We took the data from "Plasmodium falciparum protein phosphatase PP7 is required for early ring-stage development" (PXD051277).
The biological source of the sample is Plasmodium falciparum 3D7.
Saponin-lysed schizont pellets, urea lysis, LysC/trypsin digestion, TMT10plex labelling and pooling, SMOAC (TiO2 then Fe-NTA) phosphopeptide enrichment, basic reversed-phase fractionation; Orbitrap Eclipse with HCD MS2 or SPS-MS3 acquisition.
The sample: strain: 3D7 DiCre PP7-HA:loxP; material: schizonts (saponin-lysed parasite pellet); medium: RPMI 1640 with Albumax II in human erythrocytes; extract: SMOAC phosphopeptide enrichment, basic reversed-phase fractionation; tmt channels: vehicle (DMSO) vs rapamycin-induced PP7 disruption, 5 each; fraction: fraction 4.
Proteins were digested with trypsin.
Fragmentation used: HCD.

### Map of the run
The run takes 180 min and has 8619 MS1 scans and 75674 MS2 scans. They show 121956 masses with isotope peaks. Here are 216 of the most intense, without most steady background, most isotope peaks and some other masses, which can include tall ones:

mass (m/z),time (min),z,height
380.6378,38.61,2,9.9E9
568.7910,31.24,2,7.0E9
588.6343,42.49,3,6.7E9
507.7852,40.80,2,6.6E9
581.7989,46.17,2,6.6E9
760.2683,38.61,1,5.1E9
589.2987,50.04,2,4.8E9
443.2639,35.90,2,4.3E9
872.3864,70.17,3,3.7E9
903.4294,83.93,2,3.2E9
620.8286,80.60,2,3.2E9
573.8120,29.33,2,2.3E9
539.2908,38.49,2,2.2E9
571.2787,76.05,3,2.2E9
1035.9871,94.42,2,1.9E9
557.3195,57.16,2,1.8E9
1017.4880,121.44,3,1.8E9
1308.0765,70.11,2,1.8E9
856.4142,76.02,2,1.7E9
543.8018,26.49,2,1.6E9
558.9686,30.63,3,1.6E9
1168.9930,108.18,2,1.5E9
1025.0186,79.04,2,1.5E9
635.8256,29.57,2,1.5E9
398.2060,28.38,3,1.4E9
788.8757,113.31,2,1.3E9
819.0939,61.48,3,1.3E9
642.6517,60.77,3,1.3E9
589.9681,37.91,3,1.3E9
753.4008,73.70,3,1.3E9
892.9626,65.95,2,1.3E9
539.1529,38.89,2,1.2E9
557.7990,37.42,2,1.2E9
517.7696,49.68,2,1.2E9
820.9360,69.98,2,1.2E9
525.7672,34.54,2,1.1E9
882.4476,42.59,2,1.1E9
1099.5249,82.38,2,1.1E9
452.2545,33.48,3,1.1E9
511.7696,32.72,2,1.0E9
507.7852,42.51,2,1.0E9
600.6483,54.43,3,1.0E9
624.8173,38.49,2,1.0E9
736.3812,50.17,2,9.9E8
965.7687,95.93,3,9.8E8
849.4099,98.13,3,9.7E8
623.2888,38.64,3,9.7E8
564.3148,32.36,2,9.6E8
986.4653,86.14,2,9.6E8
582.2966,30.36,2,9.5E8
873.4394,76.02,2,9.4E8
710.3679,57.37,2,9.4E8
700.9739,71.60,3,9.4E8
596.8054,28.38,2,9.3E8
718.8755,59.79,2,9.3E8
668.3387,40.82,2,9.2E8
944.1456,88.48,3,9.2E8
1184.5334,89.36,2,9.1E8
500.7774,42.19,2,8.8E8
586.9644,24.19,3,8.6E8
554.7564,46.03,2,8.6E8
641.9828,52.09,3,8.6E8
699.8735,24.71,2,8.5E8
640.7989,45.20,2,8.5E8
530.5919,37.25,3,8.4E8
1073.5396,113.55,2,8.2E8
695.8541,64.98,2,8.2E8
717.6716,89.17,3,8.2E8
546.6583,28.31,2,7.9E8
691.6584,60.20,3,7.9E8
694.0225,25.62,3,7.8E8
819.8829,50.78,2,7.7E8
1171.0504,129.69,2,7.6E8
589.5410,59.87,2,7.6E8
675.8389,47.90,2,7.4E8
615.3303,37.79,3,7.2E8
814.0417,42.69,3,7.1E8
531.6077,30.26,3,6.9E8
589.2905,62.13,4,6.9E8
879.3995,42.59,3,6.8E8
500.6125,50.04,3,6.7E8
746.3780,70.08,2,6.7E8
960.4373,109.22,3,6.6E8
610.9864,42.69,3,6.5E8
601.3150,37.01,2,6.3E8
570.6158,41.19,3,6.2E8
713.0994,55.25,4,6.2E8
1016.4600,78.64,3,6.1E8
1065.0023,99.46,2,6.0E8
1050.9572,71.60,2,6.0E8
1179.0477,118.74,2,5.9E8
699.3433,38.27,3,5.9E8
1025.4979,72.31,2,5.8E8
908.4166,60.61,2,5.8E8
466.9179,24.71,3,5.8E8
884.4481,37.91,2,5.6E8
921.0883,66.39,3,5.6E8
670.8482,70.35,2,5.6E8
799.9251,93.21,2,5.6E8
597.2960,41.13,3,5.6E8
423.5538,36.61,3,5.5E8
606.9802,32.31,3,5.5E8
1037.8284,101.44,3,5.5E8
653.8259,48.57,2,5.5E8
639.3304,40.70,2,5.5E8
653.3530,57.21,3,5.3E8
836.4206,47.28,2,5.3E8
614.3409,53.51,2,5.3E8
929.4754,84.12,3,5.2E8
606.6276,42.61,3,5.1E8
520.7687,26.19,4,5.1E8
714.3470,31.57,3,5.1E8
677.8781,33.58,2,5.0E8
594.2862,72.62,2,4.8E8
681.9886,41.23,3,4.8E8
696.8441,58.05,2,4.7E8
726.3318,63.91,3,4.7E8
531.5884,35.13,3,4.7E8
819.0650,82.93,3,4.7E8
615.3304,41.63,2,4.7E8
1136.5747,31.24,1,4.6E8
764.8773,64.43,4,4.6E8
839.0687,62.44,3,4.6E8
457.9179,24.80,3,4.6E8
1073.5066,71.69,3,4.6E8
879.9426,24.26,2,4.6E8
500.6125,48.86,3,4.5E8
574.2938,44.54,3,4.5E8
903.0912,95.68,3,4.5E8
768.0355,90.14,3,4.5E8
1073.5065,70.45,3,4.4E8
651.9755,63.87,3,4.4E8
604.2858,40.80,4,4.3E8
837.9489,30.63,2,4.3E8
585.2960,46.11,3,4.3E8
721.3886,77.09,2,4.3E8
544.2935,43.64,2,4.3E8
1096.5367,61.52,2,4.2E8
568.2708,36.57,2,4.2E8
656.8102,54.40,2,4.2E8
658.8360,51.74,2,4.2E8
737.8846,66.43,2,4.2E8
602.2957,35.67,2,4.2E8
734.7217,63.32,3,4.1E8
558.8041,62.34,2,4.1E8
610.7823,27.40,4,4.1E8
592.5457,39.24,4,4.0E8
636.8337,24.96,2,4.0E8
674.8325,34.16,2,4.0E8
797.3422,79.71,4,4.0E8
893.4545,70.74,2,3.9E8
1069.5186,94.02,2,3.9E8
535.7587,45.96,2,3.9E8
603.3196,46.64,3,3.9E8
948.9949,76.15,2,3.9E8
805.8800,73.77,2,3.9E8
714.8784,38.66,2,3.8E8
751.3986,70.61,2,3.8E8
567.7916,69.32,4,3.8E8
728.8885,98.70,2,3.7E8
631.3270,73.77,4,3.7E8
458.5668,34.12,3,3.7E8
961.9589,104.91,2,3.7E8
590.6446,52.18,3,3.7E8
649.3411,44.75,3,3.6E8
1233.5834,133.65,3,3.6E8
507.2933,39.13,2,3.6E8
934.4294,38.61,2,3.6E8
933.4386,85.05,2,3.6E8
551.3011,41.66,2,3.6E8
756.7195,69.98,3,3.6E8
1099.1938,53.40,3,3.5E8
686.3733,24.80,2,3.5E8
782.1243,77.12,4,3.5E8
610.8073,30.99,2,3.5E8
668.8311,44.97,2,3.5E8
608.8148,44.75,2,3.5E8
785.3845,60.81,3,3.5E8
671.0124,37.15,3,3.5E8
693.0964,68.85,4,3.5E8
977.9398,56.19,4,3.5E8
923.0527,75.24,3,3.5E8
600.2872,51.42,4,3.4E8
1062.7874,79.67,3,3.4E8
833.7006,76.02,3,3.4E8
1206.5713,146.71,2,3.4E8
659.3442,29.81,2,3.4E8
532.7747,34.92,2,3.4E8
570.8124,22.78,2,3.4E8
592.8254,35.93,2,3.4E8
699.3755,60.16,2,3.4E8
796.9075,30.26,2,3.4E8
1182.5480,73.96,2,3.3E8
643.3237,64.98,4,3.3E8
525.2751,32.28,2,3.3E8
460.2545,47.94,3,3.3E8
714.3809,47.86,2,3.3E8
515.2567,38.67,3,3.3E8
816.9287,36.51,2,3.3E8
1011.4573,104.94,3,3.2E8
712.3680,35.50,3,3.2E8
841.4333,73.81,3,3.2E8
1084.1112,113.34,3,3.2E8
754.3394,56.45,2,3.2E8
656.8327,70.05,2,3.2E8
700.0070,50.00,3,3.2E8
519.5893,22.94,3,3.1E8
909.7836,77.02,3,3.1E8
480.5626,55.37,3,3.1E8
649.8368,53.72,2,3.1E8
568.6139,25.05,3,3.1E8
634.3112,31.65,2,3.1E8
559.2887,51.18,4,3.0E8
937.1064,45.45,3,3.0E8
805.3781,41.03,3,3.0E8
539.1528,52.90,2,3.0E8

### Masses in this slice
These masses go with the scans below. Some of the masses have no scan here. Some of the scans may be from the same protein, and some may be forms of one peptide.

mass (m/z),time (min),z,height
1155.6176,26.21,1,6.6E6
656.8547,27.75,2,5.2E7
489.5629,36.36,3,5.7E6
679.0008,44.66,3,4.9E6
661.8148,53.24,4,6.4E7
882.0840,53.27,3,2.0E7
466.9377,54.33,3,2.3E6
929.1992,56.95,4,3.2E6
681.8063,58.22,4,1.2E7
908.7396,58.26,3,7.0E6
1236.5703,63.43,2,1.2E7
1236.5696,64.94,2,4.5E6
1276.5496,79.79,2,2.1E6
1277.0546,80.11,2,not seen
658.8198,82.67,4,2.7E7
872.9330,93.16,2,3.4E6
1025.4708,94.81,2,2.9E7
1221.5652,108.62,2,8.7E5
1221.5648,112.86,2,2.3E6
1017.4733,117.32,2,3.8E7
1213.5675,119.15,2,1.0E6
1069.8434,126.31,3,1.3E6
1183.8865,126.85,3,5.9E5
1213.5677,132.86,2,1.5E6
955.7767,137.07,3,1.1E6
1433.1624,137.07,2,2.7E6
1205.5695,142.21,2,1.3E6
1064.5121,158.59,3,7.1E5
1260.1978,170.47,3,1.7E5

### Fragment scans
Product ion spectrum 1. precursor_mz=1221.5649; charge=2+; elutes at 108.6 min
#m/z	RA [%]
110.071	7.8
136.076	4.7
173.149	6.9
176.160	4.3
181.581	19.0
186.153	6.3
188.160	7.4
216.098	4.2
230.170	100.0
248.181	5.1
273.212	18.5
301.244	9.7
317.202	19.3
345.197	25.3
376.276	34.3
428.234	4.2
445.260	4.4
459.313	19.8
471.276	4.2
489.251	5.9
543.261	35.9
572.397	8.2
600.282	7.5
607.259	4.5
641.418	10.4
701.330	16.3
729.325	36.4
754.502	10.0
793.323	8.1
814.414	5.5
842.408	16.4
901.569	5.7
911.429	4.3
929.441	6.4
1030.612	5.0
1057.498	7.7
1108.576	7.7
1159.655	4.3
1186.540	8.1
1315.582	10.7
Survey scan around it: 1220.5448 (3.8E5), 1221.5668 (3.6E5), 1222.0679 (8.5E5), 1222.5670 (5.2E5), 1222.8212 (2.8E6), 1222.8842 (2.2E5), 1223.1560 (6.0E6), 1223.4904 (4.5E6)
First choice: (tmt)-DM(ox)DGEISQEEFLS(ph)IM(ox)K(tmt) (confidence 50%); alternatively (tmt)-DM(ox)DGEIS(ph)QEEFLSIM(ox)K(tmt) (confidence 35%)
From: Centrin-3 (PF3D7_1027700.2, A0A143ZXT2)
Ion assignments for the first candidate:
230.170,intact tag
729.325,b(5)-CH4SO
543.261,b(3)-CH4SO
376.276,y(1)
345.197,b(1)
459.313,y(2)-CH4SO
317.202,a(1)
842.408,b(6)-CH4SO
1315.582,b(10)-CH4SO
572.397,y(3)-CH4SO
1186.540,b(9)-CH4SO
793.323,b(5)
1057.498,b(8)-CH4SO
600.282,b(4)-CH4SO
929.441,b(7)-CH4SO
607.259,b(3)
428.234,b(2)-CH4SO

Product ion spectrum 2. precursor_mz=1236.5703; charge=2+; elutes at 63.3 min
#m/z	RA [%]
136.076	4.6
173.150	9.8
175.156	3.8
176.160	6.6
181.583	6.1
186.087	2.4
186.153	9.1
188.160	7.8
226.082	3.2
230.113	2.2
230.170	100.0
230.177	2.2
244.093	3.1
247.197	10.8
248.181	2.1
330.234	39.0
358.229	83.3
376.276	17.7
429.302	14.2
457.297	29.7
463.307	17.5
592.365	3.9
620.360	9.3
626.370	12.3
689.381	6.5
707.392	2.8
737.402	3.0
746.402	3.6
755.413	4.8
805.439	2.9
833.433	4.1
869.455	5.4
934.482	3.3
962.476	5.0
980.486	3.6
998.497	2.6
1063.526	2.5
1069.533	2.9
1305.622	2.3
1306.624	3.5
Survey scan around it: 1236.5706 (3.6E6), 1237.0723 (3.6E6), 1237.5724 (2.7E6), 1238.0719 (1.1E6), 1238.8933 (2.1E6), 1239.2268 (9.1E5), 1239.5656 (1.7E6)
First choice: (tmt)-QVYSGS(ph)ETQNAENEYSK(tmt) (confidence 65%); alternatively (tmt)-QVYSGSET(ph)QNAENEYSK(tmt) (confidence 20%); alternatively (tmt)-QVYS(ph)GSETQNAENEYSK(tmt) (confidence 10%)
From: Patatin-like phospholipase, putative (PF3D7_0209100, O96176)
Ion assignments for the first candidate:
230.170,intact tag
358.229,b(1)
330.234,a(1)
457.297,b(2)
376.276,y(1)
463.307,y(2)
429.302,a(2)
626.370,y(3)
620.360,b(3)
689.381,b(4)-H2O
869.455,y(5)
962.476,b(7)-H3PO4
755.413,y(4)
136.076,immonium Y
833.433,b(6)-H3PO4
592.365,a(3)
980.486,y(6)-H2O
746.402,b(5)-H2O
1306.624,b(10)-H3PO4 isotope
226.082,internal EN-H2O
244.093,internal EN
737.402,y(4)-H2O
1069.533,y(7)
707.392,b(4)
998.497,y(6)
1063.526,b(8)-H3PO4
186.087,internal NA
1305.622,b(10)-H3PO4
230.113,internal TQ

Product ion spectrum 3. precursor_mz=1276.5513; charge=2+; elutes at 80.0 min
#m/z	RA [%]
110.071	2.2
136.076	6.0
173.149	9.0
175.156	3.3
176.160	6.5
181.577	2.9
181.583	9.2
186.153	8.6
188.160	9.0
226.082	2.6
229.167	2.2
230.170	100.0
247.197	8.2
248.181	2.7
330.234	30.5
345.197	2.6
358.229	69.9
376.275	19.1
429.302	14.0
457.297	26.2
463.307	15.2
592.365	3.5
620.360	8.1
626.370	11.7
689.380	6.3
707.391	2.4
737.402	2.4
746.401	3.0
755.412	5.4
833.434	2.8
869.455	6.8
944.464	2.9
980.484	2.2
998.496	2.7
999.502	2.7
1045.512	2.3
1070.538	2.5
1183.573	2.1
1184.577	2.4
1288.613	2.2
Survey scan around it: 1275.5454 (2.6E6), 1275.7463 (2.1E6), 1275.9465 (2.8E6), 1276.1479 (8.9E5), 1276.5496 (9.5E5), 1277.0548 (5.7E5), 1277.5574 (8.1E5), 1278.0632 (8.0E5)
First choice: (tmt)-QVYSGS(ph)ET(ph)QNAENEYSK(tmt) (confidence 80%); alternatively (tmt)-QVYS(ph)GSET(ph)QNAENEYSK(tmt) (confidence 15%)
From: Patatin-like phospholipase, putative (PF3D7_0209100, O96176)
Ion assignments for the first candidate:
230.170,intact tag
358.229,b(1)
330.234,a(1)
457.297,b(2)
376.275,y(1)
463.307,y(2)
429.302,a(2)
626.370,y(3)
620.360,b(3)
869.455,y(5)
689.380,b(4)-H2O
136.076,immonium Y
755.412,y(4)
592.365,a(3)
746.401,b(5)-H2O
833.434,b(6)-H3PO4
999.502,y(6) isotope
998.496,y(6)
1184.577,y(8) isotope
707.391,b(4)
737.402,y(4)-H2O
980.484,y(6)-H2O
1183.573,y(8)

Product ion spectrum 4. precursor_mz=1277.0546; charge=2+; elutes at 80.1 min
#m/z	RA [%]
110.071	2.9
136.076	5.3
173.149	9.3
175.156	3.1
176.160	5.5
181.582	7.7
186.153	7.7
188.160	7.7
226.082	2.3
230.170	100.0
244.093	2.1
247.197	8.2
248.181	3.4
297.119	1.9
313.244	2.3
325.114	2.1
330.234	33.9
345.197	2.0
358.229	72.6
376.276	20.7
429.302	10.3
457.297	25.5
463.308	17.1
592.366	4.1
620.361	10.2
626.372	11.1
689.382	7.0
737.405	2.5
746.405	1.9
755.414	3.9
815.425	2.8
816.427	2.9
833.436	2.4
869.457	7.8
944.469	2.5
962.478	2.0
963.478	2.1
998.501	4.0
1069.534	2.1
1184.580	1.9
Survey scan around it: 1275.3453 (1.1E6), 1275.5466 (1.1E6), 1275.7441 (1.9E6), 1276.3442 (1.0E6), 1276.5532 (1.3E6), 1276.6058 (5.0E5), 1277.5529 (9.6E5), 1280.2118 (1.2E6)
First choice: (tmt)-QVYS(ph)GSET(ph)QNAENEYSK(tmt) selected as M+1 (confidence 85%); alternatively (tmt)-QVYSGS(ph)ET(ph)QNAENEYSK(tmt) selected as M+1 (confidence 15%)
From: Patatin-like phospholipase, putative (PF3D7_0209100, O96176)
Ion assignments for the first candidate:
230.170,intact tag
358.229,b(1)
330.234,a(1)
457.297,b(2)
376.276,y(1)
463.308,y(2)
626.372,y(3)
429.302,a(2)
620.361,b(3)
869.457,y(5)
689.382,b(4)-H3PO4
136.076,immonium Y
592.366,a(3)
998.501,y(6)
755.414,y(4)
737.405,y(4)-H2O
833.436,b(6)-H3PO4
226.082,internal EN-H2O
963.478,b(7)-H3PO4 isotope
1069.534,y(7)
244.093,internal EN
962.478,b(7)-H3PO4
746.405,b(5)-H3PO4

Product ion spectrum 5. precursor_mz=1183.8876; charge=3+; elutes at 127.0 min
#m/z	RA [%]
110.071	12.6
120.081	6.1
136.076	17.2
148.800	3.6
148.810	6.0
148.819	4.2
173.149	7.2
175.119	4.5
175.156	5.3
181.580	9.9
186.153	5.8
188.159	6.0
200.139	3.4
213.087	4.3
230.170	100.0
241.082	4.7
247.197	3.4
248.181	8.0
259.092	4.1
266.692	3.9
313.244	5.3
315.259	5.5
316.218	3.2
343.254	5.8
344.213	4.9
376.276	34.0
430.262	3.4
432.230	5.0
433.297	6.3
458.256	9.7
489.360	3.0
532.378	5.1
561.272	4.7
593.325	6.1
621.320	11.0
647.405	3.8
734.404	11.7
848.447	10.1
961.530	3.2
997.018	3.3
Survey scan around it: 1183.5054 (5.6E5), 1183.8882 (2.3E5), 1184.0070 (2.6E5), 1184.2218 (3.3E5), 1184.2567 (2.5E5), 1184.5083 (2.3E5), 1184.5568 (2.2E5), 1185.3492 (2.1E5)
First choice: (tmt)-NNYINIEEDVYYNSDIEQY(ph)VDDRK(tmt) (confidence 40%); alternatively (tmt)-NNYINIEEDVYYNS(ph)DIEQYVDDRK(tmt) (confidence 30%); alternatively (tmt)-NNYINIEEDVYY(ph)NSDIEQYVDDRK(tmt) (confidence 10%); alternatively (tmt)-NNYINIEEDVY(ph)YNSDIEQYVDDRK(tmt) (confidence 10%)
From: Gametocyte development protein 1 (PF3D7_0935400, Q8I2G6)
Ion assignments for the first candidate:
230.170,intact tag
376.276,y(1)
136.076,immonium Y
734.404,b(4)
621.320,b(3)
848.447,b(5)
458.256,b(2)
593.325,a(3)
532.378,y(2)
344.213,b(1)
266.692,y(2)++
647.405,y(3)
430.262,a(2)
961.530,b(6)
316.218,a(1)

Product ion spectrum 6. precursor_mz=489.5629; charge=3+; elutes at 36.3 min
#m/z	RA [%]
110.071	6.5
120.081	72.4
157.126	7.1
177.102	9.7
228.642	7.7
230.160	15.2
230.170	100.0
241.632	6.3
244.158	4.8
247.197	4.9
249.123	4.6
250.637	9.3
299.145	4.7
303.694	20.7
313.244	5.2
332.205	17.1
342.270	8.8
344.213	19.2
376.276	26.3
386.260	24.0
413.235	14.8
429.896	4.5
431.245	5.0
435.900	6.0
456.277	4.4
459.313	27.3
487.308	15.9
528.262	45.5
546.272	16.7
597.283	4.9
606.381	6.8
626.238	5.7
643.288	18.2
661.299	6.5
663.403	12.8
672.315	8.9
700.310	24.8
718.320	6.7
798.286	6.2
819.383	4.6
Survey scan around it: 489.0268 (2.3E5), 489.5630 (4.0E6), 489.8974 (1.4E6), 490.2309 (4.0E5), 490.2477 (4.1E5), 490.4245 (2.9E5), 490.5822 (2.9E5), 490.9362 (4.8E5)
First choice: no confident match

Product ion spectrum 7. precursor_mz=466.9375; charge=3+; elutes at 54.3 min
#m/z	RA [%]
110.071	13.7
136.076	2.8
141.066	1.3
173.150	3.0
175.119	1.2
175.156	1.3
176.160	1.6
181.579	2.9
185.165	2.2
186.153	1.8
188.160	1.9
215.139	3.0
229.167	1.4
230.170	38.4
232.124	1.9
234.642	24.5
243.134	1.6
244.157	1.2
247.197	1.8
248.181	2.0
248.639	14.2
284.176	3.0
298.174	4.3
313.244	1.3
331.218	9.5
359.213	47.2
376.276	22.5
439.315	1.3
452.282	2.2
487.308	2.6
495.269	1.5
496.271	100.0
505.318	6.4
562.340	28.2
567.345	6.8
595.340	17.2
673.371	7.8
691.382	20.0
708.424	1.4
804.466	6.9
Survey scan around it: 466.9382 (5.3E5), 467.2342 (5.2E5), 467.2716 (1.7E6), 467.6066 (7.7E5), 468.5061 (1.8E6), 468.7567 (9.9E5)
First choice: (tmt)-EHVLEGEK(tmt) (confidence 99%)
From: Lysine--tRNA ligase (PF3D7_1350100, Q8IDJ8)
Ion assignments:
496.271,b(2)
359.213,b(1)
230.170,intact tag
562.340,y(3)
376.276,y(1)
691.382,y(4)
595.340,b(3)
248.639,b(2)++
110.071,immonium H
331.218,a(1)
673.371,y(4)-H2O
804.466,y(5)
567.345,a(3)
505.318,y(2)
298.174,b(3)++
215.139,internal LE-CO
487.308,y(2)-H2O
243.134,internal LE
708.424,b(4)
244.157,y(2)-H2O++

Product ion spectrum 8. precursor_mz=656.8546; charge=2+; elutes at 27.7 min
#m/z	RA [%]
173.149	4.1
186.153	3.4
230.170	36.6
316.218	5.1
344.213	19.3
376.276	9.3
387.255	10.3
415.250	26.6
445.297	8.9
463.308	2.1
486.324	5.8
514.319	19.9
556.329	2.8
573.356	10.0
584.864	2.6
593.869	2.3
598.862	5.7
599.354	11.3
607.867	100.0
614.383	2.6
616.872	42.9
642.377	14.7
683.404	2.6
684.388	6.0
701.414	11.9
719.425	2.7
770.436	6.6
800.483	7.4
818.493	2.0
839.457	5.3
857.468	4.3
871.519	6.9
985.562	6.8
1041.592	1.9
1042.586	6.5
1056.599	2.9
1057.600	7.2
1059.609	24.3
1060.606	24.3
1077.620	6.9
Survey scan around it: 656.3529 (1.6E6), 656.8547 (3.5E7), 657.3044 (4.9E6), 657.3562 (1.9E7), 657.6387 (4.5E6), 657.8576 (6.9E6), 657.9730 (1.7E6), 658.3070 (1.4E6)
First choice: (tmt)-NAVQQS(ph)K(tmt) (confidence 99%)
From: Acyl-CoA synthetase (PF3D7_0731600, Q8I6Z1)
Ion assignments:
607.867,precursor-H3PO4++
230.170,intact tag
415.250,b(2)
514.319,b(3)
344.213,b(1)
642.377,b(4)
701.414,y(4)-H3PO4
387.255,a(2)
573.356,y(3)-H3PO4
376.276,y(1)
445.297,y(2)-H3PO4
800.483,y(5)-H3PO4
871.519,y(6)-H3PO4
770.436,b(5)
486.324,a(3)
839.457,b(6)-H3PO4
316.218,a(1)
614.383,a(4)

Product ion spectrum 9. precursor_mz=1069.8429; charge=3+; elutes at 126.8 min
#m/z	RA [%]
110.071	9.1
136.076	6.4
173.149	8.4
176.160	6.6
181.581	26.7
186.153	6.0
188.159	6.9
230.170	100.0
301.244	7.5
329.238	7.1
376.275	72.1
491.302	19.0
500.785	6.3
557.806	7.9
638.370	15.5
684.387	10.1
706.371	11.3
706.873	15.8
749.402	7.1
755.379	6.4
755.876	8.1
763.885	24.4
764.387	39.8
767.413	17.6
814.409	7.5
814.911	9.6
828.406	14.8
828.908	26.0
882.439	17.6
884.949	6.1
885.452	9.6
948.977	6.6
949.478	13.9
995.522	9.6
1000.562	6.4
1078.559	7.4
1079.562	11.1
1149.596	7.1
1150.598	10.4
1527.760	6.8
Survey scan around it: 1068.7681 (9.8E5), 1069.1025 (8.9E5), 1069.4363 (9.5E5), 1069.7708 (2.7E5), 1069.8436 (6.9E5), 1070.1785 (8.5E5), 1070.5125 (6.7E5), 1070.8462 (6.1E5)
First choice: (tmt)-VSRELGENLS(ph)DDELQAM(ox)IDEFDK(tmt) (confidence 99%)
From: Centrin-3 (PF3D7_1027700.2, A0A143ZXT2)
Ion assignments:
230.170,intact tag
376.275,y(1)
764.387,b(12)-H3PO4++ isotope
828.908,b(13)-H3PO4++ isotope
763.885,b(12)-H3PO4++
491.302,y(2)
767.413,y(4)
882.439,y(5)
706.873,b(11)-H3PO4++ isotope
638.370,y(3)
828.406,b(13)-H3PO4++
949.478,b(15)-H3PO4++ isotope
706.371,b(11)-H3PO4++
684.387,b(4)-NH3
885.452,b(14)-H3PO4++ isotope
995.522,y(6)
557.806,b(8)++
301.244,a(1)
1078.559,y(7)-CH4SO
329.238,b(1)
1149.596,y(8)-CH4SO
749.402,y(4)-H2O
948.977,b(15)-H3PO4++
1000.562,b(7)
500.785,b(7)++
884.949,b(14)-H3PO4++

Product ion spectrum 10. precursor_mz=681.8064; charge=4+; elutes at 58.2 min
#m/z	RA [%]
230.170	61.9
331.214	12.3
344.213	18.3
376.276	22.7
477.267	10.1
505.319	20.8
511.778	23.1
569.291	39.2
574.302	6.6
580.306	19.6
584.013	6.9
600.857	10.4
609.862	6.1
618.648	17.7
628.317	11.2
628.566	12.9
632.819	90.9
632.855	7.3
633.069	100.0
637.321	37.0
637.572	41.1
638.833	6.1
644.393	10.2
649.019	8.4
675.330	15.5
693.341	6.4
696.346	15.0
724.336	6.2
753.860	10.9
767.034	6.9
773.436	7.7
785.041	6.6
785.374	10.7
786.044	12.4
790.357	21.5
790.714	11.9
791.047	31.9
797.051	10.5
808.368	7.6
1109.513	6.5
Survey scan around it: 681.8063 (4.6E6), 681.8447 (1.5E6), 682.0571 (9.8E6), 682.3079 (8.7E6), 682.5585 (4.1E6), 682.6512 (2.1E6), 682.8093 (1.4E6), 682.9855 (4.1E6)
First choice: (tmt)-NFS(ph)DDEK(tmt)DDS(ph)YEREK(tmt) (confidence 99%)
From: Patatin-like phospholipase, putative (PF3D7_0209100, O96176)
Ion assignments:
230.170,intact tag
569.291,y(7)-H3PO4++
511.778,y(6)-H3PO4++
376.276,y(1)
790.357,b(5)-H3PO4
505.319,y(2)
344.213,b(1)
675.330,b(4)-H3PO4
696.346,b(8)-H3PO4++
331.214,y(3)++
753.860,b(9)-H3PO4++
644.393,y(3)-NH3
477.267,y(5)++
773.436,y(4)-NH3
638.833,b(7)-H3PO4++

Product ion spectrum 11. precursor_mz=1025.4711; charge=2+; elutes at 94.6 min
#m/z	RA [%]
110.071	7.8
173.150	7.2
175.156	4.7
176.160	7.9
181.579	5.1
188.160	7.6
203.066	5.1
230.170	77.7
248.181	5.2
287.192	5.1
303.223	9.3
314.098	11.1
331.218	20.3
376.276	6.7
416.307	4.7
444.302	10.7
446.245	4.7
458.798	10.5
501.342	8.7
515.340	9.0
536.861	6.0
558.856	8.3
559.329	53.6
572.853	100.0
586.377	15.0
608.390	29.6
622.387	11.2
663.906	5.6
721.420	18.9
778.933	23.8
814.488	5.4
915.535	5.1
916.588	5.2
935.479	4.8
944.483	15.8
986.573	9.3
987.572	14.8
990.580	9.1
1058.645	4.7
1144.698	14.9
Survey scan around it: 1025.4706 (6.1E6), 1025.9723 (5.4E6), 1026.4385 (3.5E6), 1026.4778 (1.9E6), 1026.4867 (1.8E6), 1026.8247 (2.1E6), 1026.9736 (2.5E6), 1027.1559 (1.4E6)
First choice: (tmt)-TLDK(tmt)LDVM(ox)DDES(ph)D (confidence 99%)
From: Pre-mRNA-splicing factor CWF18, putative (PF3D7_1451500, Q8IKW1)
Ion assignments:
572.853,b(6)++
230.170,intact tag
559.329,b(3)
331.218,b(1)
586.377,internal LDK(tmt)
1144.698,b(6)
622.387,b(7)++
444.302,b(2)
303.223,a(1)
916.588,b(4)
203.066,y(2)-H3PO4
416.307,a(2)

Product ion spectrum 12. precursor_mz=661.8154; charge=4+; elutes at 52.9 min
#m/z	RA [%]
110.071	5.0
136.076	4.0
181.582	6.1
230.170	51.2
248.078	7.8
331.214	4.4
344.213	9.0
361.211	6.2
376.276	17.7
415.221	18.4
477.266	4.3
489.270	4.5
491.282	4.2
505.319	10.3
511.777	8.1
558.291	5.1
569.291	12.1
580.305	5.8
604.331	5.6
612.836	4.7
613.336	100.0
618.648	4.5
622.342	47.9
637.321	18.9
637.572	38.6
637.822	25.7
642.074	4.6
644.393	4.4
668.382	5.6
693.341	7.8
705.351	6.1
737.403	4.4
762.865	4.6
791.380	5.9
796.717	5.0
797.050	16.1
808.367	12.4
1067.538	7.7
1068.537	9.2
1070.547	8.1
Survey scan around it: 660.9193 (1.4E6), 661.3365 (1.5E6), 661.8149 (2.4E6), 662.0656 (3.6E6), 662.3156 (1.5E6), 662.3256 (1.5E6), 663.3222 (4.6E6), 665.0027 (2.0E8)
Compared with scan 10, this peptide measures about 79.96 Da lighter. Shared peaks include scan 10's b(1), y(1), y(2), y(3)++ and y(5)++.
First choice: (tmt)-NFSDDEK(tmt)DDS(ph)YEREK(tmt) (confidence 99%)
From: Patatin-like phospholipase, putative (PF3D7_0209100, O96176)
Ion assignments:
230.170,intact tag
637.572,precursor-H3PO4++++ isotope
637.822,precursor-H3PO4++++ 2nd isotope
637.321,precursor-H3PO4++++
376.276,y(1)
808.367,b(5)
569.291,y(7)-H3PO4++
505.319,y(2)
344.213,b(1)
511.777,y(6)-H3PO4++
693.341,b(4)
705.351,b(8)++
762.865,b(9)++
644.393,y(3)-NH3
331.214,y(3)++
477.266,y(5)++
491.282,b(2)
136.076,immonium Y

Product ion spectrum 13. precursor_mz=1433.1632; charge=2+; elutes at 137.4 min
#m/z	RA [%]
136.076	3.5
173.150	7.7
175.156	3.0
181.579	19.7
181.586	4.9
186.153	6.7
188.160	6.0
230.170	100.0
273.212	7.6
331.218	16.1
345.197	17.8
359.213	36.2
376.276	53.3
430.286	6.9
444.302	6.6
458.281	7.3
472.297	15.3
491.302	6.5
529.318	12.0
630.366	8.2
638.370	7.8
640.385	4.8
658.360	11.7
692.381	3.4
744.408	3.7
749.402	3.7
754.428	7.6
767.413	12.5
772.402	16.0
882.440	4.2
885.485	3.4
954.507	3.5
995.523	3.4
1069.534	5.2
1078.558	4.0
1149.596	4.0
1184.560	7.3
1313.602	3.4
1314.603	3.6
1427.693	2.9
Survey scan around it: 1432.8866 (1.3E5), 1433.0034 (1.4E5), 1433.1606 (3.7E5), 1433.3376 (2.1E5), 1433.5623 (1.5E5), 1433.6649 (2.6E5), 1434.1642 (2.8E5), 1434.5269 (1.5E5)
Relative to scan 9, the neutral mass is about 342.20 Da lighter. Shared peaks include scan 9's y(1), y(2), y(3), y(4), y(5) and y(6). Shifted by that mass: that scan's b(7) to 658.360 (b(4) here).
First choice: (tmt)-ELGENLS(ph)DDELQAM(ox)IDEFDK(tmt) (confidence 99%)
From: Centrin-3 (PF3D7_1027700.2, A0A143ZXT2)
Ion assignments:
230.170,intact tag
376.276,y(1)
359.213,b(1)
331.218,a(1)
772.402,b(5)
472.297,b(2)
767.413,y(4)
529.318,b(3)
658.360,b(4)
630.366,a(4)
638.370,y(3)
1184.560,b(9)-H3PO4
444.302,a(2)
491.302,y(2)
1069.534,b(8)-H3PO4
882.440,y(5)
1078.558,y(7)-CH4SO
1149.596,y(8)-CH4SO
749.402,y(4)-H2O
744.408,a(5)
1314.603,b(10)-H3PO4 isotope
954.507,b(7)-H3PO4
885.485,b(6)
1313.602,b(10)-H3PO4
995.523,y(6)

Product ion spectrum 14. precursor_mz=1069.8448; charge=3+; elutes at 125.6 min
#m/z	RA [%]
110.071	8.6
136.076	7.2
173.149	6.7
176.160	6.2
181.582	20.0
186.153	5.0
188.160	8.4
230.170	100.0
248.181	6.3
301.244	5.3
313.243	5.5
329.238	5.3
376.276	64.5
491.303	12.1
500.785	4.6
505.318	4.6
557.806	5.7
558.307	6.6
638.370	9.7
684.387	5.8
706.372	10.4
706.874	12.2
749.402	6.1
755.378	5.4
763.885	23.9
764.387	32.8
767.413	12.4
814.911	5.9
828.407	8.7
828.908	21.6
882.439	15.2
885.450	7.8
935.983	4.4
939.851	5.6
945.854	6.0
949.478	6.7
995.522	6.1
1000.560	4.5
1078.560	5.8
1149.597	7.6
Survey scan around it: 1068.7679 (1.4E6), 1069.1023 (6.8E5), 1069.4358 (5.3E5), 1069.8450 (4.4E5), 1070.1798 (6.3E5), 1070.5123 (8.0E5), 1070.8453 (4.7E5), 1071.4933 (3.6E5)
Same precursor as scan 9. Recurring here: scan 9's b(7)++, b(8)++, y(1), y(2), y(3), y(4), y(5) and y(6).
First choice: (tmt)-VSRELGENLS(ph)DDELQAM(ox)IDEFDK(tmt) (confidence 99%)
From: Centrin-3 (PF3D7_1027700.2, A0A143ZXT2)
Ion assignments:
230.170,intact tag
376.276,y(1)
764.387,b(12)-H3PO4++ isotope
763.885,b(12)-H3PO4++
882.439,y(5)
767.413,y(4)
706.874,b(11)-H3PO4++ isotope
491.303,y(2)
706.372,b(11)-H3PO4++
638.370,y(3)
828.407,b(13)-H3PO4++
1149.597,y(8)-CH4SO
558.307,b(8)++ isotope
995.522,y(6)
749.402,y(4)-H2O
684.387,b(4)-NH3
1078.560,y(7)-CH4SO
557.806,b(8)++
329.238,b(1)
301.244,a(1)
500.785,b(7)++
1000.560,b(7)

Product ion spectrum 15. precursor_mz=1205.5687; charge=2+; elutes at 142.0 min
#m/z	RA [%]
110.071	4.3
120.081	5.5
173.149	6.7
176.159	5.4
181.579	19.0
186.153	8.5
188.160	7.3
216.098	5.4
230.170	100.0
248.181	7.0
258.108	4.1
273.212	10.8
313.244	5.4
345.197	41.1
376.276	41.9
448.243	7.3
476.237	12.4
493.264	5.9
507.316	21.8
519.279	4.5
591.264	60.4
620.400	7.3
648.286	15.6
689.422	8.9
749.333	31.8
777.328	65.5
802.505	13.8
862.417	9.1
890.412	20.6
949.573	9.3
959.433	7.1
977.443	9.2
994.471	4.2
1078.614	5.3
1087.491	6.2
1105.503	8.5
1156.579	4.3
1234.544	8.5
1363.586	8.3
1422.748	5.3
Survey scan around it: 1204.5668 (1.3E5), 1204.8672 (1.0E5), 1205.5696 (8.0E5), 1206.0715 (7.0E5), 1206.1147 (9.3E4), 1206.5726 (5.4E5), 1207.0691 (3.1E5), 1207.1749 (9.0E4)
First choice: (tmt)-DMDGEISQEEFLS(ph)IMK(tmt) (confidence 99%)
From: Centrin-3 (PF3D7_1027700.2, A0A143ZXT2)
Ion assignments:
230.170,intact tag
777.328,b(5)
591.264,b(3)
376.276,y(1)
345.197,b(1)
749.333,a(5)
507.316,y(2)
890.412,b(6)
648.286,b(4)
802.505,y(5)-H3PO4
476.237,b(2)
949.573,y(6)-H3PO4
977.443,b(7)
862.417,a(6)
689.422,y(4)-H3PO4
1234.544,b(9)
1105.503,b(8)
1363.586,b(10)
620.400,y(3)
448.243,a(2)
959.433,b(7)-H2O
1087.491,b(8)-H2O
120.081,immonium F
216.098,internal SQ
1078.614,y(7)-H3PO4
1422.748,y(10)-H3PO4
1156.579,precursor-H3PO4++
258.108,internal QE

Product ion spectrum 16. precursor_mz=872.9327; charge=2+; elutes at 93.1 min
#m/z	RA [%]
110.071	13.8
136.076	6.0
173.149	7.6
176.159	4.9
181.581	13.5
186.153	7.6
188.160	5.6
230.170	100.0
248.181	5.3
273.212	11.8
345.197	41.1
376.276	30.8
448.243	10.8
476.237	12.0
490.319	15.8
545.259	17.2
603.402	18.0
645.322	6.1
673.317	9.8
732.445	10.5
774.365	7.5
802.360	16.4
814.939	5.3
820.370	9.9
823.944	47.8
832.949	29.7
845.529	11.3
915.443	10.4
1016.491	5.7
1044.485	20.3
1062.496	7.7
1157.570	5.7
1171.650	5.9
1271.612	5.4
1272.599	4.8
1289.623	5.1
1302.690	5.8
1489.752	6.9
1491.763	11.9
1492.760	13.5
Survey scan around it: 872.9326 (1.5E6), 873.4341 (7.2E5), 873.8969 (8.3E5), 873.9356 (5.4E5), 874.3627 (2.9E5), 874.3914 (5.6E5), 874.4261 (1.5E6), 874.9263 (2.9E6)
First choice: (tmt)-DMS(ph)QELELNK(tmt) (confidence 99%)
From: Acyl-CoA synthetase (PF3D7_0731600, Q8I6Z1)
Ion assignments:
230.170,intact tag
823.944,precursor-H3PO4++
345.197,b(1)
376.276,y(1)
1044.485,b(7)-H3PO4
603.402,y(3)
545.259,b(3)-H3PO4
802.360,b(5)-H3PO4
490.319,y(2)
476.237,b(2)
845.529,y(5)
448.243,a(2)
732.445,y(4)
915.443,b(6)-H3PO4
673.317,b(4)-H3PO4
1171.650,y(8)-H3PO4
1302.690,y(9)-H3PO4
1157.570,b(8)-H3PO4
1271.612,b(9)-H3PO4

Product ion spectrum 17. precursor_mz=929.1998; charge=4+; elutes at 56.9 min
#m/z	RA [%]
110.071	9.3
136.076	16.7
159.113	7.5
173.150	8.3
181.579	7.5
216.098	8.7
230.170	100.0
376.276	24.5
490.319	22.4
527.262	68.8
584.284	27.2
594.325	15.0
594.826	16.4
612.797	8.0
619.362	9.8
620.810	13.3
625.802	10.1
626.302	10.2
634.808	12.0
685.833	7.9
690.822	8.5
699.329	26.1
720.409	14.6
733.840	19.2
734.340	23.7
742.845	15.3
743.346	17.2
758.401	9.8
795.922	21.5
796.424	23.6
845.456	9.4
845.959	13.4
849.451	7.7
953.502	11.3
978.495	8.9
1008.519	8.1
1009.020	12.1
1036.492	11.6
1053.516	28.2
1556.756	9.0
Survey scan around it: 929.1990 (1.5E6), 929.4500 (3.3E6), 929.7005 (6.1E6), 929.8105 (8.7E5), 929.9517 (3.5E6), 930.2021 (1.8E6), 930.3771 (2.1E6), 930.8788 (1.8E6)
First choice: (tmt)-RNTSSYDNTESVQNTVGS(ph)EK(tmt)EETENK(tmt) (confidence 95%)
From: Patatin-like phospholipase, putative (PF3D7_0209100, O96176)
Ion assignments:
230.170,intact tag
527.262,b(7)++
1053.516,b(7)
584.284,b(8)++
699.329,b(10)++
376.276,y(1)
734.340,b(11)-H2O++ isotope
796.424,y(10)-H3PO4++ isotope
490.319,y(2)
795.922,y(10)-H3PO4++
733.840,b(11)-H2O++
743.346,b(11)++ isotope
136.076,immonium Y
742.845,b(11)++
720.409,y(4)
845.959,y(11)-H3PO4++ isotope
634.808,b(9)++
1036.492,b(7)-NH3
626.302,b(9)-H2O++ isotope
625.802,b(9)-H2O++
619.362,y(3)
758.401,b(5)-NH3
845.456,y(11)-H3PO4++
978.495,y(6)
216.098,internal NT
690.822,b(10)-NH3++
849.451,y(5)

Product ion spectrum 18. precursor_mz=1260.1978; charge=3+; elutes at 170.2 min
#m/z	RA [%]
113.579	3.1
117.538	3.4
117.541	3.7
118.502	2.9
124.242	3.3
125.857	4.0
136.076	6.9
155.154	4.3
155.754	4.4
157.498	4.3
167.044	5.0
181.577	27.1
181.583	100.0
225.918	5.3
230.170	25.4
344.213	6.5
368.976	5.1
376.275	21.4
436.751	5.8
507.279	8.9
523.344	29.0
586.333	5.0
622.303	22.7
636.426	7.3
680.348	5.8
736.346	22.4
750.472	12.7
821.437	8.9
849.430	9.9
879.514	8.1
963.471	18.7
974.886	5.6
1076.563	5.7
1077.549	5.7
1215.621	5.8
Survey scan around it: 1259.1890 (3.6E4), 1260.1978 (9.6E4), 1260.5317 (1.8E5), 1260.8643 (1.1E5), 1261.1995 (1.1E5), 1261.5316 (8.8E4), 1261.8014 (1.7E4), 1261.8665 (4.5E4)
First choice: (tmt)-NYDNINLENNIYATNNC(cam)S(ph)S(ph)S(ph)EENIFK(tmt) (confidence 15%); alternatively (tmt)-NYDNINLENNIYAT(ph)NNC(cam)S(ph)S(ph)SEENIFK(tmt) (confidence 10%); alternatively (tmt)-NYDNINLENNIYAT(ph)NNC(cam)S(ph)SS(ph)EENIFK(tmt) (confidence 10%); alternatively (tmt)-NYDNINLENNIY(ph)ATNNC(cam)S(ph)S(ph)SEENIFK(tmt) (confidence 10%)
From: Phosphatidylinositol N-acetylglucosaminyltransferase subunit H, putative (PF3D7_1141400, Q8IHV1), if the peptide is right
Ion assignments for the first candidate:
523.344,y(2)
230.170,intact tag
622.303,b(3)
736.346,b(4)
376.275,y(1)
963.471,b(6)
750.472,y(4)
849.430,b(5)
821.437,a(5)
507.279,b(2)
879.514,y(5)
636.426,y(3)
136.076,immonium Y
344.213,b(1)
1076.563,b(7)

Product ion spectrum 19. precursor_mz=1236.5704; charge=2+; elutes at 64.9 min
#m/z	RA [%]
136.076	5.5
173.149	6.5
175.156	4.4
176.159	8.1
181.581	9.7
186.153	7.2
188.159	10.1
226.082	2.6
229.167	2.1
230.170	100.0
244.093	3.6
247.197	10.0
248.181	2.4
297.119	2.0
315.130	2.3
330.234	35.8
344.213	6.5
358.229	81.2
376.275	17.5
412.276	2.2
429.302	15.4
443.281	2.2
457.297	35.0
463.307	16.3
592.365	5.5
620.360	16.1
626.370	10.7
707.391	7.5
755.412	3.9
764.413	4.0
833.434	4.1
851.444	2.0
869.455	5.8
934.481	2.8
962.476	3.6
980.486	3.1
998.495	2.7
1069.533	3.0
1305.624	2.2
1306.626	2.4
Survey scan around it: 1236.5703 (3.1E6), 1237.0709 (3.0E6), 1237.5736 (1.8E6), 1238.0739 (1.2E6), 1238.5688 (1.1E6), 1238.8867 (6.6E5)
First choice: (tmt)-QVYSGSET(ph)QNAENEYSK(tmt) (confidence 75%); alternatively (tmt)-QVYSGS(ph)ETQNAENEYSK(tmt) (confidence 25%)
From: Patatin-like phospholipase, putative (PF3D7_0209100, O96176)
Ion assignments for the first candidate:
230.170,intact tag
358.229,b(1)
330.234,a(1)
457.297,b(2)
376.275,y(1)
463.307,y(2)
620.360,b(3)
429.302,a(2)
626.370,y(3)
707.391,b(4)
869.455,y(5)
592.365,a(3)
136.076,immonium Y
833.434,b(6)-H2O
764.413,b(5)
755.412,y(4)
962.476,b(7)-H2O
244.093,internal EN
980.486,b(7)
1069.533,y(7)
998.495,y(6)
226.082,internal EN-H2O
1306.626,b(10)-H3PO4 isotope
315.130,internal NAE
1305.624,b(10)-H3PO4
851.444,b(6)
297.119,internal NAE-H2O

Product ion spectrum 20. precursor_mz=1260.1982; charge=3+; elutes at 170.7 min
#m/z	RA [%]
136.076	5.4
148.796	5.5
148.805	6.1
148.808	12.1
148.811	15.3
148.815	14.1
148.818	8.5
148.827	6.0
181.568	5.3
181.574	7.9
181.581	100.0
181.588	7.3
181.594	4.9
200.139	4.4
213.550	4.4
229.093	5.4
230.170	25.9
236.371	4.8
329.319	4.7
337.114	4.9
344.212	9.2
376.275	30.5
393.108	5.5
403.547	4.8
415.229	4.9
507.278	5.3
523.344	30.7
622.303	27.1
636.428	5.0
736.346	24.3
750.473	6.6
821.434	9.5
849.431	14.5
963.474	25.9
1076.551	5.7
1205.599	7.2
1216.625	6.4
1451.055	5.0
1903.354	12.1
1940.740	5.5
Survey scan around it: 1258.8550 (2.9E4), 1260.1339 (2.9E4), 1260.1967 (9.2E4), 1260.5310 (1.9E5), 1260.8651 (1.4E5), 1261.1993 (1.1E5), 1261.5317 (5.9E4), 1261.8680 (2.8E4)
First choice: (tmt)-NYDNINLENNIYATNNC(cam)S(ph)S(ph)S(ph)EENIFK(tmt) (confidence 15%); alternatively (tmt)-NYDNINLENNIYAT(ph)NNC(cam)S(ph)SS(ph)EENIFK(tmt) (confidence 10%); alternatively (tmt)-NYDNINLENNIY(ph)ATNNC(cam)S(ph)SS(ph)EENIFK(tmt) (confidence 10%); alternatively (tmt)-NYDNINLENNIYAT(ph)NNC(cam)S(ph)S(ph)SEENIFK(tmt) (confidence 10%)
From: Phosphatidylinositol N-acetylglucosaminyltransferase subunit H, putative (PF3D7_1141400, Q8IHV1), if the peptide is right
Ion assignments for the first candidate:
523.344,y(2)
376.275,y(1)
622.303,b(3)
963.474,b(6)
230.170,intact tag
736.346,b(4)
849.431,b(5)
821.434,a(5)
344.212,b(1)
1205.599,b(8)
750.473,y(4)
1076.551,b(7)
136.076,immonium Y
507.278,b(2)
636.428,y(3)

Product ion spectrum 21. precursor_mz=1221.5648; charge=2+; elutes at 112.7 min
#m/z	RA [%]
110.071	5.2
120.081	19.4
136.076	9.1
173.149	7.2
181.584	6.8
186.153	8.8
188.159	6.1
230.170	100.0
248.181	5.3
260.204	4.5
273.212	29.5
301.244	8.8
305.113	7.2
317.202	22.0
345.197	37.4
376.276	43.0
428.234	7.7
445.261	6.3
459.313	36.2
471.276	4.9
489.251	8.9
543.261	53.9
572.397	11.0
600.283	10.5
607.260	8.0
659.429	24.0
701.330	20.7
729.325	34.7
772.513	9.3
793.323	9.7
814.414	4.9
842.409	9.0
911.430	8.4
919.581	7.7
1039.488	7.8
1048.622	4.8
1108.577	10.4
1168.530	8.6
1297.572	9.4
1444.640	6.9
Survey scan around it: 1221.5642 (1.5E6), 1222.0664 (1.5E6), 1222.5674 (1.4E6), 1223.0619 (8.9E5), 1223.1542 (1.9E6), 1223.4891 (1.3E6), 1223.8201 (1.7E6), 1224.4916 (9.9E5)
First choice: (tmt)-DM(ox)DGEISQEEFLS(ph)IM(ox)K(tmt) (confidence 55%); alternatively (tmt)-DM(ox)DGEIS(ph)QEEFLSIM(ox)K(tmt) (confidence 30%)
From: Centrin-3 (PF3D7_1027700.2, A0A143ZXT2)
Ion assignments for the first candidate:
230.170,intact tag
543.261,b(3)-CH4SO
376.276,y(1)
345.197,b(1)
459.313,y(2)-CH4SO
729.325,b(5)-CH4SO
317.202,a(1)
120.081,immonium F
572.397,y(3)-CH4SO
600.283,b(4)-CH4SO
793.323,b(5)
842.409,b(6)-CH4SO
607.260,b(3)
428.234,b(2)-CH4SO

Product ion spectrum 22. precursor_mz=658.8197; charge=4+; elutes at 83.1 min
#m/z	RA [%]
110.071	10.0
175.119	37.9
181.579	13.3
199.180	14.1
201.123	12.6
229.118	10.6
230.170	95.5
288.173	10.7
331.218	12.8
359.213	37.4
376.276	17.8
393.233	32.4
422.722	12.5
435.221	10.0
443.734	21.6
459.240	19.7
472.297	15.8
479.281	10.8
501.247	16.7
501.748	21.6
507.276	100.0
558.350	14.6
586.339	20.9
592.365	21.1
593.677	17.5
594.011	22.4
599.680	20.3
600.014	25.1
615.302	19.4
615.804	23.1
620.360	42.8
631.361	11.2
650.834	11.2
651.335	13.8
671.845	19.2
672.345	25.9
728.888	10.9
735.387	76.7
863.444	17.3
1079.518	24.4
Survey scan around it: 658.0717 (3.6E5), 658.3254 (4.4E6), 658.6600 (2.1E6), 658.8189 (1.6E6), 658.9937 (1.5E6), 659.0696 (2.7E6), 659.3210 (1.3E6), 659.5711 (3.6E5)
First choice: (tmt)-YNLDQTDILLDDS(ph)NSERRR (confidence 55%); alternatively (tmt)-YNLDQTDILLDDSNS(ph)ERRR (confidence 40%)
From: Patatin-like phospholipase, putative (PF3D7_0209100, O96176)
Ion assignments for the first candidate:
507.276,b(2)
230.170,intact tag
735.387,b(4)
620.360,b(3)
175.119,y(1)
393.233,b(1)
672.345,y(11)-H3PO4++ isotope
1079.518,b(7)
615.804,y(10)-H3PO4++ isotope
443.734,y(7)-H3PO4++
592.365,a(3)
615.302,y(10)-H3PO4++
671.845,y(11)-H3PO4++
863.444,b(5)
501.247,y(8)-H3PO4++
331.218,y(2)
201.123,internal LD-CO
479.281,a(2)
229.118,internal LD

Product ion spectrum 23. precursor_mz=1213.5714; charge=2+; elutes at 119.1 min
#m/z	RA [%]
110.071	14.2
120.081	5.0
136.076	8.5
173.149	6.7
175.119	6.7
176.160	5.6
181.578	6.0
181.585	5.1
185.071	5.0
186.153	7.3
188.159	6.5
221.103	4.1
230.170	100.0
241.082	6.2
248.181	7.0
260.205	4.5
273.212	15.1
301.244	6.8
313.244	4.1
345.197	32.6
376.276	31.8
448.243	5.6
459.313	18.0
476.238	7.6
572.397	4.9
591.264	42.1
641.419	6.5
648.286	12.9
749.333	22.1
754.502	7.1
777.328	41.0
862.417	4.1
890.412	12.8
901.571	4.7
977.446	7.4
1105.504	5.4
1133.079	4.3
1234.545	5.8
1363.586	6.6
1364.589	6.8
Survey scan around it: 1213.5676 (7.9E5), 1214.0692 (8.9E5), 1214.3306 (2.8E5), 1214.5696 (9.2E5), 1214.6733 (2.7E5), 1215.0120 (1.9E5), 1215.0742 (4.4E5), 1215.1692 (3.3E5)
Compared with scan 15, this peptide measures about 16.01 Da heavier. The peaks in common include scan 15's b(4), b(5), b(6), b(7), b(8), b(9), b(10) and y(1).
First choice: (tmt)-DMDGEISQEEFLS(ph)IM(ox)K(tmt) (confidence 99%)
From: Centrin-3 (PF3D7_1027700.2, A0A143ZXT2)
Ion assignments:
230.170,intact tag
591.264,b(3)
777.328,b(5)
345.197,b(1)
376.276,y(1)
749.333,a(5)
459.313,y(2)-CH4SO
648.286,b(4)
890.412,b(6)
476.238,b(2)
977.446,b(7)
1364.589,b(10) isotope
1363.586,b(10)
1234.545,b(9)
448.243,a(2)
1105.504,b(8)
120.081,immonium F
572.397,y(3)-CH4SO
862.417,a(6)

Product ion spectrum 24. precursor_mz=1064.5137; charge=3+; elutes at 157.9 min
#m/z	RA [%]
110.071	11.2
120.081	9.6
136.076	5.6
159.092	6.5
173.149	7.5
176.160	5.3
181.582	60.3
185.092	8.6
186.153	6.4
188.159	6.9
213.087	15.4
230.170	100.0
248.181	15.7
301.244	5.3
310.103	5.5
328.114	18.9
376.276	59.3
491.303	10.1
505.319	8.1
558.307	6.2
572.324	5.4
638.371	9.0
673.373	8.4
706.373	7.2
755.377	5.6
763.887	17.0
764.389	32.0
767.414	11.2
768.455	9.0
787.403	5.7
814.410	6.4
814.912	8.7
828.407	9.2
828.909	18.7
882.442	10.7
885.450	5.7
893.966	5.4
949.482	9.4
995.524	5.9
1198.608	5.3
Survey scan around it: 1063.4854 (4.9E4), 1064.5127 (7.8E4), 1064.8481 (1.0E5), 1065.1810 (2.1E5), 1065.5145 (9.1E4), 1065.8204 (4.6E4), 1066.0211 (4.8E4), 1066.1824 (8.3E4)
Compared with scan 9, the neutral mass is about 15.99 Da lighter. Shared peaks include scan 9's y(1), y(2), y(3), y(4), y(5) and y(6).
First choice: (tmt)-VSRELGENLS(ph)DDELQAMIDEFDK(tmt) (confidence 80%); alternatively (tmt)-VS(ph)RELGENLSDDELQAMIDEFDK(tmt) (confidence 10%)
From: Centrin-3 (PF3D7_1027700.2, A0A143ZXT2)
Ion assignments for the first candidate:
230.170,intact tag
376.276,y(1)
763.887,b(12)-H3PO4++
767.414,y(4)
882.442,y(5)
491.303,y(2)
120.081,immonium F
828.407,b(13)-H3PO4++
638.371,y(3)
706.373,b(11)-H3PO4++
995.524,y(6)
301.244,a(1)

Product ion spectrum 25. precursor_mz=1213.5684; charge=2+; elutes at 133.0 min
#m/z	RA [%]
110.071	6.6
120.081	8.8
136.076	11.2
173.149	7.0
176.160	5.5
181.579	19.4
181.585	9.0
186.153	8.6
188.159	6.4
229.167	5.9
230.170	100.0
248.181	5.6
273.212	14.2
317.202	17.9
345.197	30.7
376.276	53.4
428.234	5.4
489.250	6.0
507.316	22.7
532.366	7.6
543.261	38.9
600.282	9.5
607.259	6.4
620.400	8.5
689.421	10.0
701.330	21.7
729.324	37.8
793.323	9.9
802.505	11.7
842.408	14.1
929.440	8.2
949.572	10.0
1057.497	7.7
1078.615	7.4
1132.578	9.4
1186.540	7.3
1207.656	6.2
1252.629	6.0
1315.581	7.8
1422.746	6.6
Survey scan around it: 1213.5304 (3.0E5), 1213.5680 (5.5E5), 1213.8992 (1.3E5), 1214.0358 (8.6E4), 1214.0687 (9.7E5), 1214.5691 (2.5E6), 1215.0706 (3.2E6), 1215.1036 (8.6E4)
Compared with scan 15, this peptide measures about 16.00 Da heavier. Recurring here: scan 15's b(1), y(1), y(2) and y(3). Moved by the same mass: that scan's b(3) to 607.259, b(5) to 793.323.
First choice: (tmt)-DM(ox)DGEISQEEFLS(ph)IMK(tmt) (confidence 99%)
From: Centrin-3 (PF3D7_1027700.2, A0A143ZXT2)
Ion assignments:
230.170,intact tag
376.276,y(1)
543.261,b(3)-CH4SO
729.324,b(5)-CH4SO
345.197,b(1)
507.316,y(2)
317.202,a(1)
842.408,b(6)-CH4SO
802.505,y(5)-H3PO4
689.421,y(4)-H3PO4
949.572,y(6)-H3PO4
793.323,b(5)
600.282,b(4)-CH4SO
120.081,immonium F
620.400,y(3)
929.440,b(7)-CH4SO
1315.581,b(10)-CH4SO
1057.497,b(8)-CH4SO
1078.615,y(7)-H3PO4
1186.540,b(9)-CH4SO
1422.746,y(10)-H3PO4
607.259,b(3)
1207.656,y(8)-H3PO4
428.234,b(2)-CH4SO

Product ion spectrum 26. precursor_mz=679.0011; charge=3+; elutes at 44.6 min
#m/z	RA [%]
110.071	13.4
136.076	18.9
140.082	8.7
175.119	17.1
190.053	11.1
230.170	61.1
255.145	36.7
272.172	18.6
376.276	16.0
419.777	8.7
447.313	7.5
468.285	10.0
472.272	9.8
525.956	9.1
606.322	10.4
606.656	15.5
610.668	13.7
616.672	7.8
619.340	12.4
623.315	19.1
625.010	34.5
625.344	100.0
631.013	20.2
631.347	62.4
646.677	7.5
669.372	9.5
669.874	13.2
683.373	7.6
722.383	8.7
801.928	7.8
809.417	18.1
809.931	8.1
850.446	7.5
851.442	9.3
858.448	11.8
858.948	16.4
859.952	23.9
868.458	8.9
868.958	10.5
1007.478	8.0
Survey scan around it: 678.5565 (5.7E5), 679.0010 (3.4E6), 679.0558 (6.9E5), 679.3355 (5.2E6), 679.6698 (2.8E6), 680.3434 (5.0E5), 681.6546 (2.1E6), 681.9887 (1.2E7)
First choice: (ac)-M(ox)INRK(tmt)S(ph)ESVSYTPR (confidence 90%); alternatively (ac)-M(ox)INRK(tmt)SES(ph)VSYTPR (confidence 5%)
From: Centrin-3 (PF3D7_1027700.2, A0A143ZXT2)
Ion assignments for the first candidate:
230.170,intact tag
255.145,y(2)-NH3
623.315,y(5)
136.076,immonium Y
272.172,y(2)
809.417,y(7)
175.119,y(1)
190.053,b(1)
722.383,y(6)
1007.478,y(9)-H3PO4

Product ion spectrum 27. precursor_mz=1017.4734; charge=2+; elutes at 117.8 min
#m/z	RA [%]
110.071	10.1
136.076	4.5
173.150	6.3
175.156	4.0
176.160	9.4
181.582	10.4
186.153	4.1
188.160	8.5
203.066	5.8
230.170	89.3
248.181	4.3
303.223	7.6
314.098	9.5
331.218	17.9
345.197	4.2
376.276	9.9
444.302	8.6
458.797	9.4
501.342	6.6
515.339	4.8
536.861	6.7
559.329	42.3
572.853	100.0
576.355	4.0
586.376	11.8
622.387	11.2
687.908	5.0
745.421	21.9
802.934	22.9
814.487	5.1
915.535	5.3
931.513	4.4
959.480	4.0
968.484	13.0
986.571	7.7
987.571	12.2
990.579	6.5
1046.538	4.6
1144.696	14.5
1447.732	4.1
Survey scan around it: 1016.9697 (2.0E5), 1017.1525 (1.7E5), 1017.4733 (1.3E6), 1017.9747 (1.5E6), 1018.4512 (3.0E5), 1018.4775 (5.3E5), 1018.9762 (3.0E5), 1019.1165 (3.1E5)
Relative to scan 11, the neutral mass is about 16.00 Da lighter. Shared peaks include that scan's b(1), b(2), b(3), b(6), b(6)++ and b(7)++.
First choice: (tmt)-TLDK(tmt)LDVMDDES(ph)D (confidence 99%)
From: Pre-mRNA-splicing factor CWF18, putative (PF3D7_1451500, Q8IKW1)
Ion assignments:
572.853,b(6)++
230.170,intact tag
559.329,b(3)
802.934,b(10)++
745.421,b(9)++
331.218,b(1)
1144.696,b(6)
968.484,precursor-H3PO4++
586.376,internal LDK(tmt)
622.387,b(7)++
444.302,b(2)
303.223,a(1)
203.066,y(2)-H3PO4
687.908,b(8)++

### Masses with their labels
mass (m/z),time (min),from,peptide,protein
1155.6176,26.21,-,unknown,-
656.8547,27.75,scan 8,(tmt)-NAVQQS(ph)K(tmt),Acyl-CoA synthetase (Q8I6Z1)
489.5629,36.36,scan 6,unknown,-
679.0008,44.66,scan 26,(ac)-M(ox)INRK(tmt)S(ph)ESVSYTPR (site uncertain),Centrin-3 (A0A143ZXT2)
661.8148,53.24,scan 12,(tmt)-NFSDDEK(tmt)DDS(ph)YEREK(tmt),"Patatin-like phospholipase, putative (O96176)"
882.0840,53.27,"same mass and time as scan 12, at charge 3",(tmt)-NFSDDEK(tmt)DDS(ph)YEREK(tmt),"Patatin-like phospholipase, putative (O96176)"
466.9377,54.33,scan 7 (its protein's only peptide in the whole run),(tmt)-EHVLEGEK(tmt),Lysine--tRNA ligase (Q8IDJ8) (rests on one peptide)
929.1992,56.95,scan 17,(tmt)-RNTSSYDNTESVQNTVGS(ph)EK(tmt)EETENK(tmt),"Patatin-like phospholipase, putative (O96176)"
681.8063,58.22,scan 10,(tmt)-NFS(ph)DDEK(tmt)DDS(ph)YEREK(tmt),"Patatin-like phospholipase, putative (O96176)"
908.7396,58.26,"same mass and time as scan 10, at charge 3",(tmt)-NFS(ph)DDEK(tmt)DDS(ph)YEREK(tmt),"Patatin-like phospholipase, putative (O96176)"
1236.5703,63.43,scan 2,(tmt)-QVYSGS(ph)ETQNAENEYSK(tmt) (site uncertain),"Patatin-like phospholipase, putative (O96176)"
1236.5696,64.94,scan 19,(tmt)-QVYSGSET(ph)QNAENEYSK(tmt) (site uncertain),"Patatin-like phospholipase, putative (O96176)"
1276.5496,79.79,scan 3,(tmt)-QVYSGS(ph)ET(ph)QNAENEYSK(tmt) (site uncertain),"Patatin-like phospholipase, putative (O96176)"
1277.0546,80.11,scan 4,(tmt)-QVYS(ph)GSET(ph)QNAENEYSK(tmt) selected as M+1 (site uncertain),"Patatin-like phospholipase, putative (O96176)"
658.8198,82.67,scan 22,(tmt)-YNLDQTDILLDDS(ph)NSERRR (site uncertain),"Patatin-like phospholipase, putative (O96176)"
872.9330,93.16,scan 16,(tmt)-DMS(ph)QELELNK(tmt),Acyl-CoA synthetase (Q8I6Z1)
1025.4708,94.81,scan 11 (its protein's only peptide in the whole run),(tmt)-TLDK(tmt)LDVM(ox)DDES(ph)D,"Pre-mRNA-splicing factor CWF18, putative (Q8IKW1) (rests on one peptide)"
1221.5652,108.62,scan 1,(tmt)-DM(ox)DGEISQEEFLS(ph)IM(ox)K(tmt) (site uncertain),Centrin-3 (A0A143ZXT2)
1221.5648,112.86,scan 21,(tmt)-DM(ox)DGEISQEEFLS(ph)IM(ox)K(tmt) (site uncertain),Centrin-3 (A0A143ZXT2)
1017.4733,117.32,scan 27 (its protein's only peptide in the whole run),(tmt)-TLDK(tmt)LDVMDDES(ph)D,"Pre-mRNA-splicing factor CWF18, putative (Q8IKW1) (rests on one peptide)"
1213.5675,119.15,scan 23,(tmt)-DMDGEISQEEFLS(ph)IM(ox)K(tmt),Centrin-3 (A0A143ZXT2)
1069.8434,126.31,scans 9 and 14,(tmt)-VSRELGENLS(ph)DDELQAM(ox)IDEFDK(tmt),Centrin-3 (A0A143ZXT2)
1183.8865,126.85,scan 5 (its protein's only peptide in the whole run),(tmt)-NNYINIEEDVYYNSDIEQY(ph)VDDRK(tmt) (site uncertain),Gametocyte development protein 1 (Q8I2G6) (rests on one peptide)
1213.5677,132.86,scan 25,(tmt)-DM(ox)DGEISQEEFLS(ph)IMK(tmt),Centrin-3 (A0A143ZXT2)
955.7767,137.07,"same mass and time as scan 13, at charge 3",(tmt)-ELGENLS(ph)DDELQAM(ox)IDEFDK(tmt),Centrin-3 (A0A143ZXT2)
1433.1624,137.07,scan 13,(tmt)-ELGENLS(ph)DDELQAM(ox)IDEFDK(tmt),Centrin-3 (A0A143ZXT2)
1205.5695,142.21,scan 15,(tmt)-DMDGEISQEEFLS(ph)IMK(tmt),Centrin-3 (A0A143ZXT2)
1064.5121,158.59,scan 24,(tmt)-VSRELGENLS(ph)DDELQAMIDEFDK(tmt) (site uncertain),Centrin-3 (A0A143ZXT2)
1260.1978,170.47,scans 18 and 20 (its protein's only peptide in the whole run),(tmt)-NYDNINLENNIYATNNC(cam)S(ph)S(ph)S(ph)EENIFK(tmt) (only a guess),"Phosphatidylinositol N-acetylglucosaminyltransferase subunit H, putative (Q8IHV1), if the peptide is right (rests on one peptide)"

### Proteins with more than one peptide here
- Scans 1, 9, 13, 14, 15, 21, 23, 24, 25 and 26: 4 peptides of Centrin-3 (PF3D7_1027700.2, A0A143ZXT2). These scans cover residues 1-14 and 136-174 of its 179 residues.
- Scans 2, 3, 4, 10, 12, 17, 19 and 22: 4 peptides of Patatin-like phospholipase, putative (PF3D7_0209100, O96176). These scans cover residues 18-49, 160-185 and 206-224 of its 679 residues.
- Scans 8 and 16: 2 peptides of Acyl-CoA synthetase (PF3D7_0731600, Q8I6Z1). These scans cover residues 769-775 and 802-811 of its 811 residues.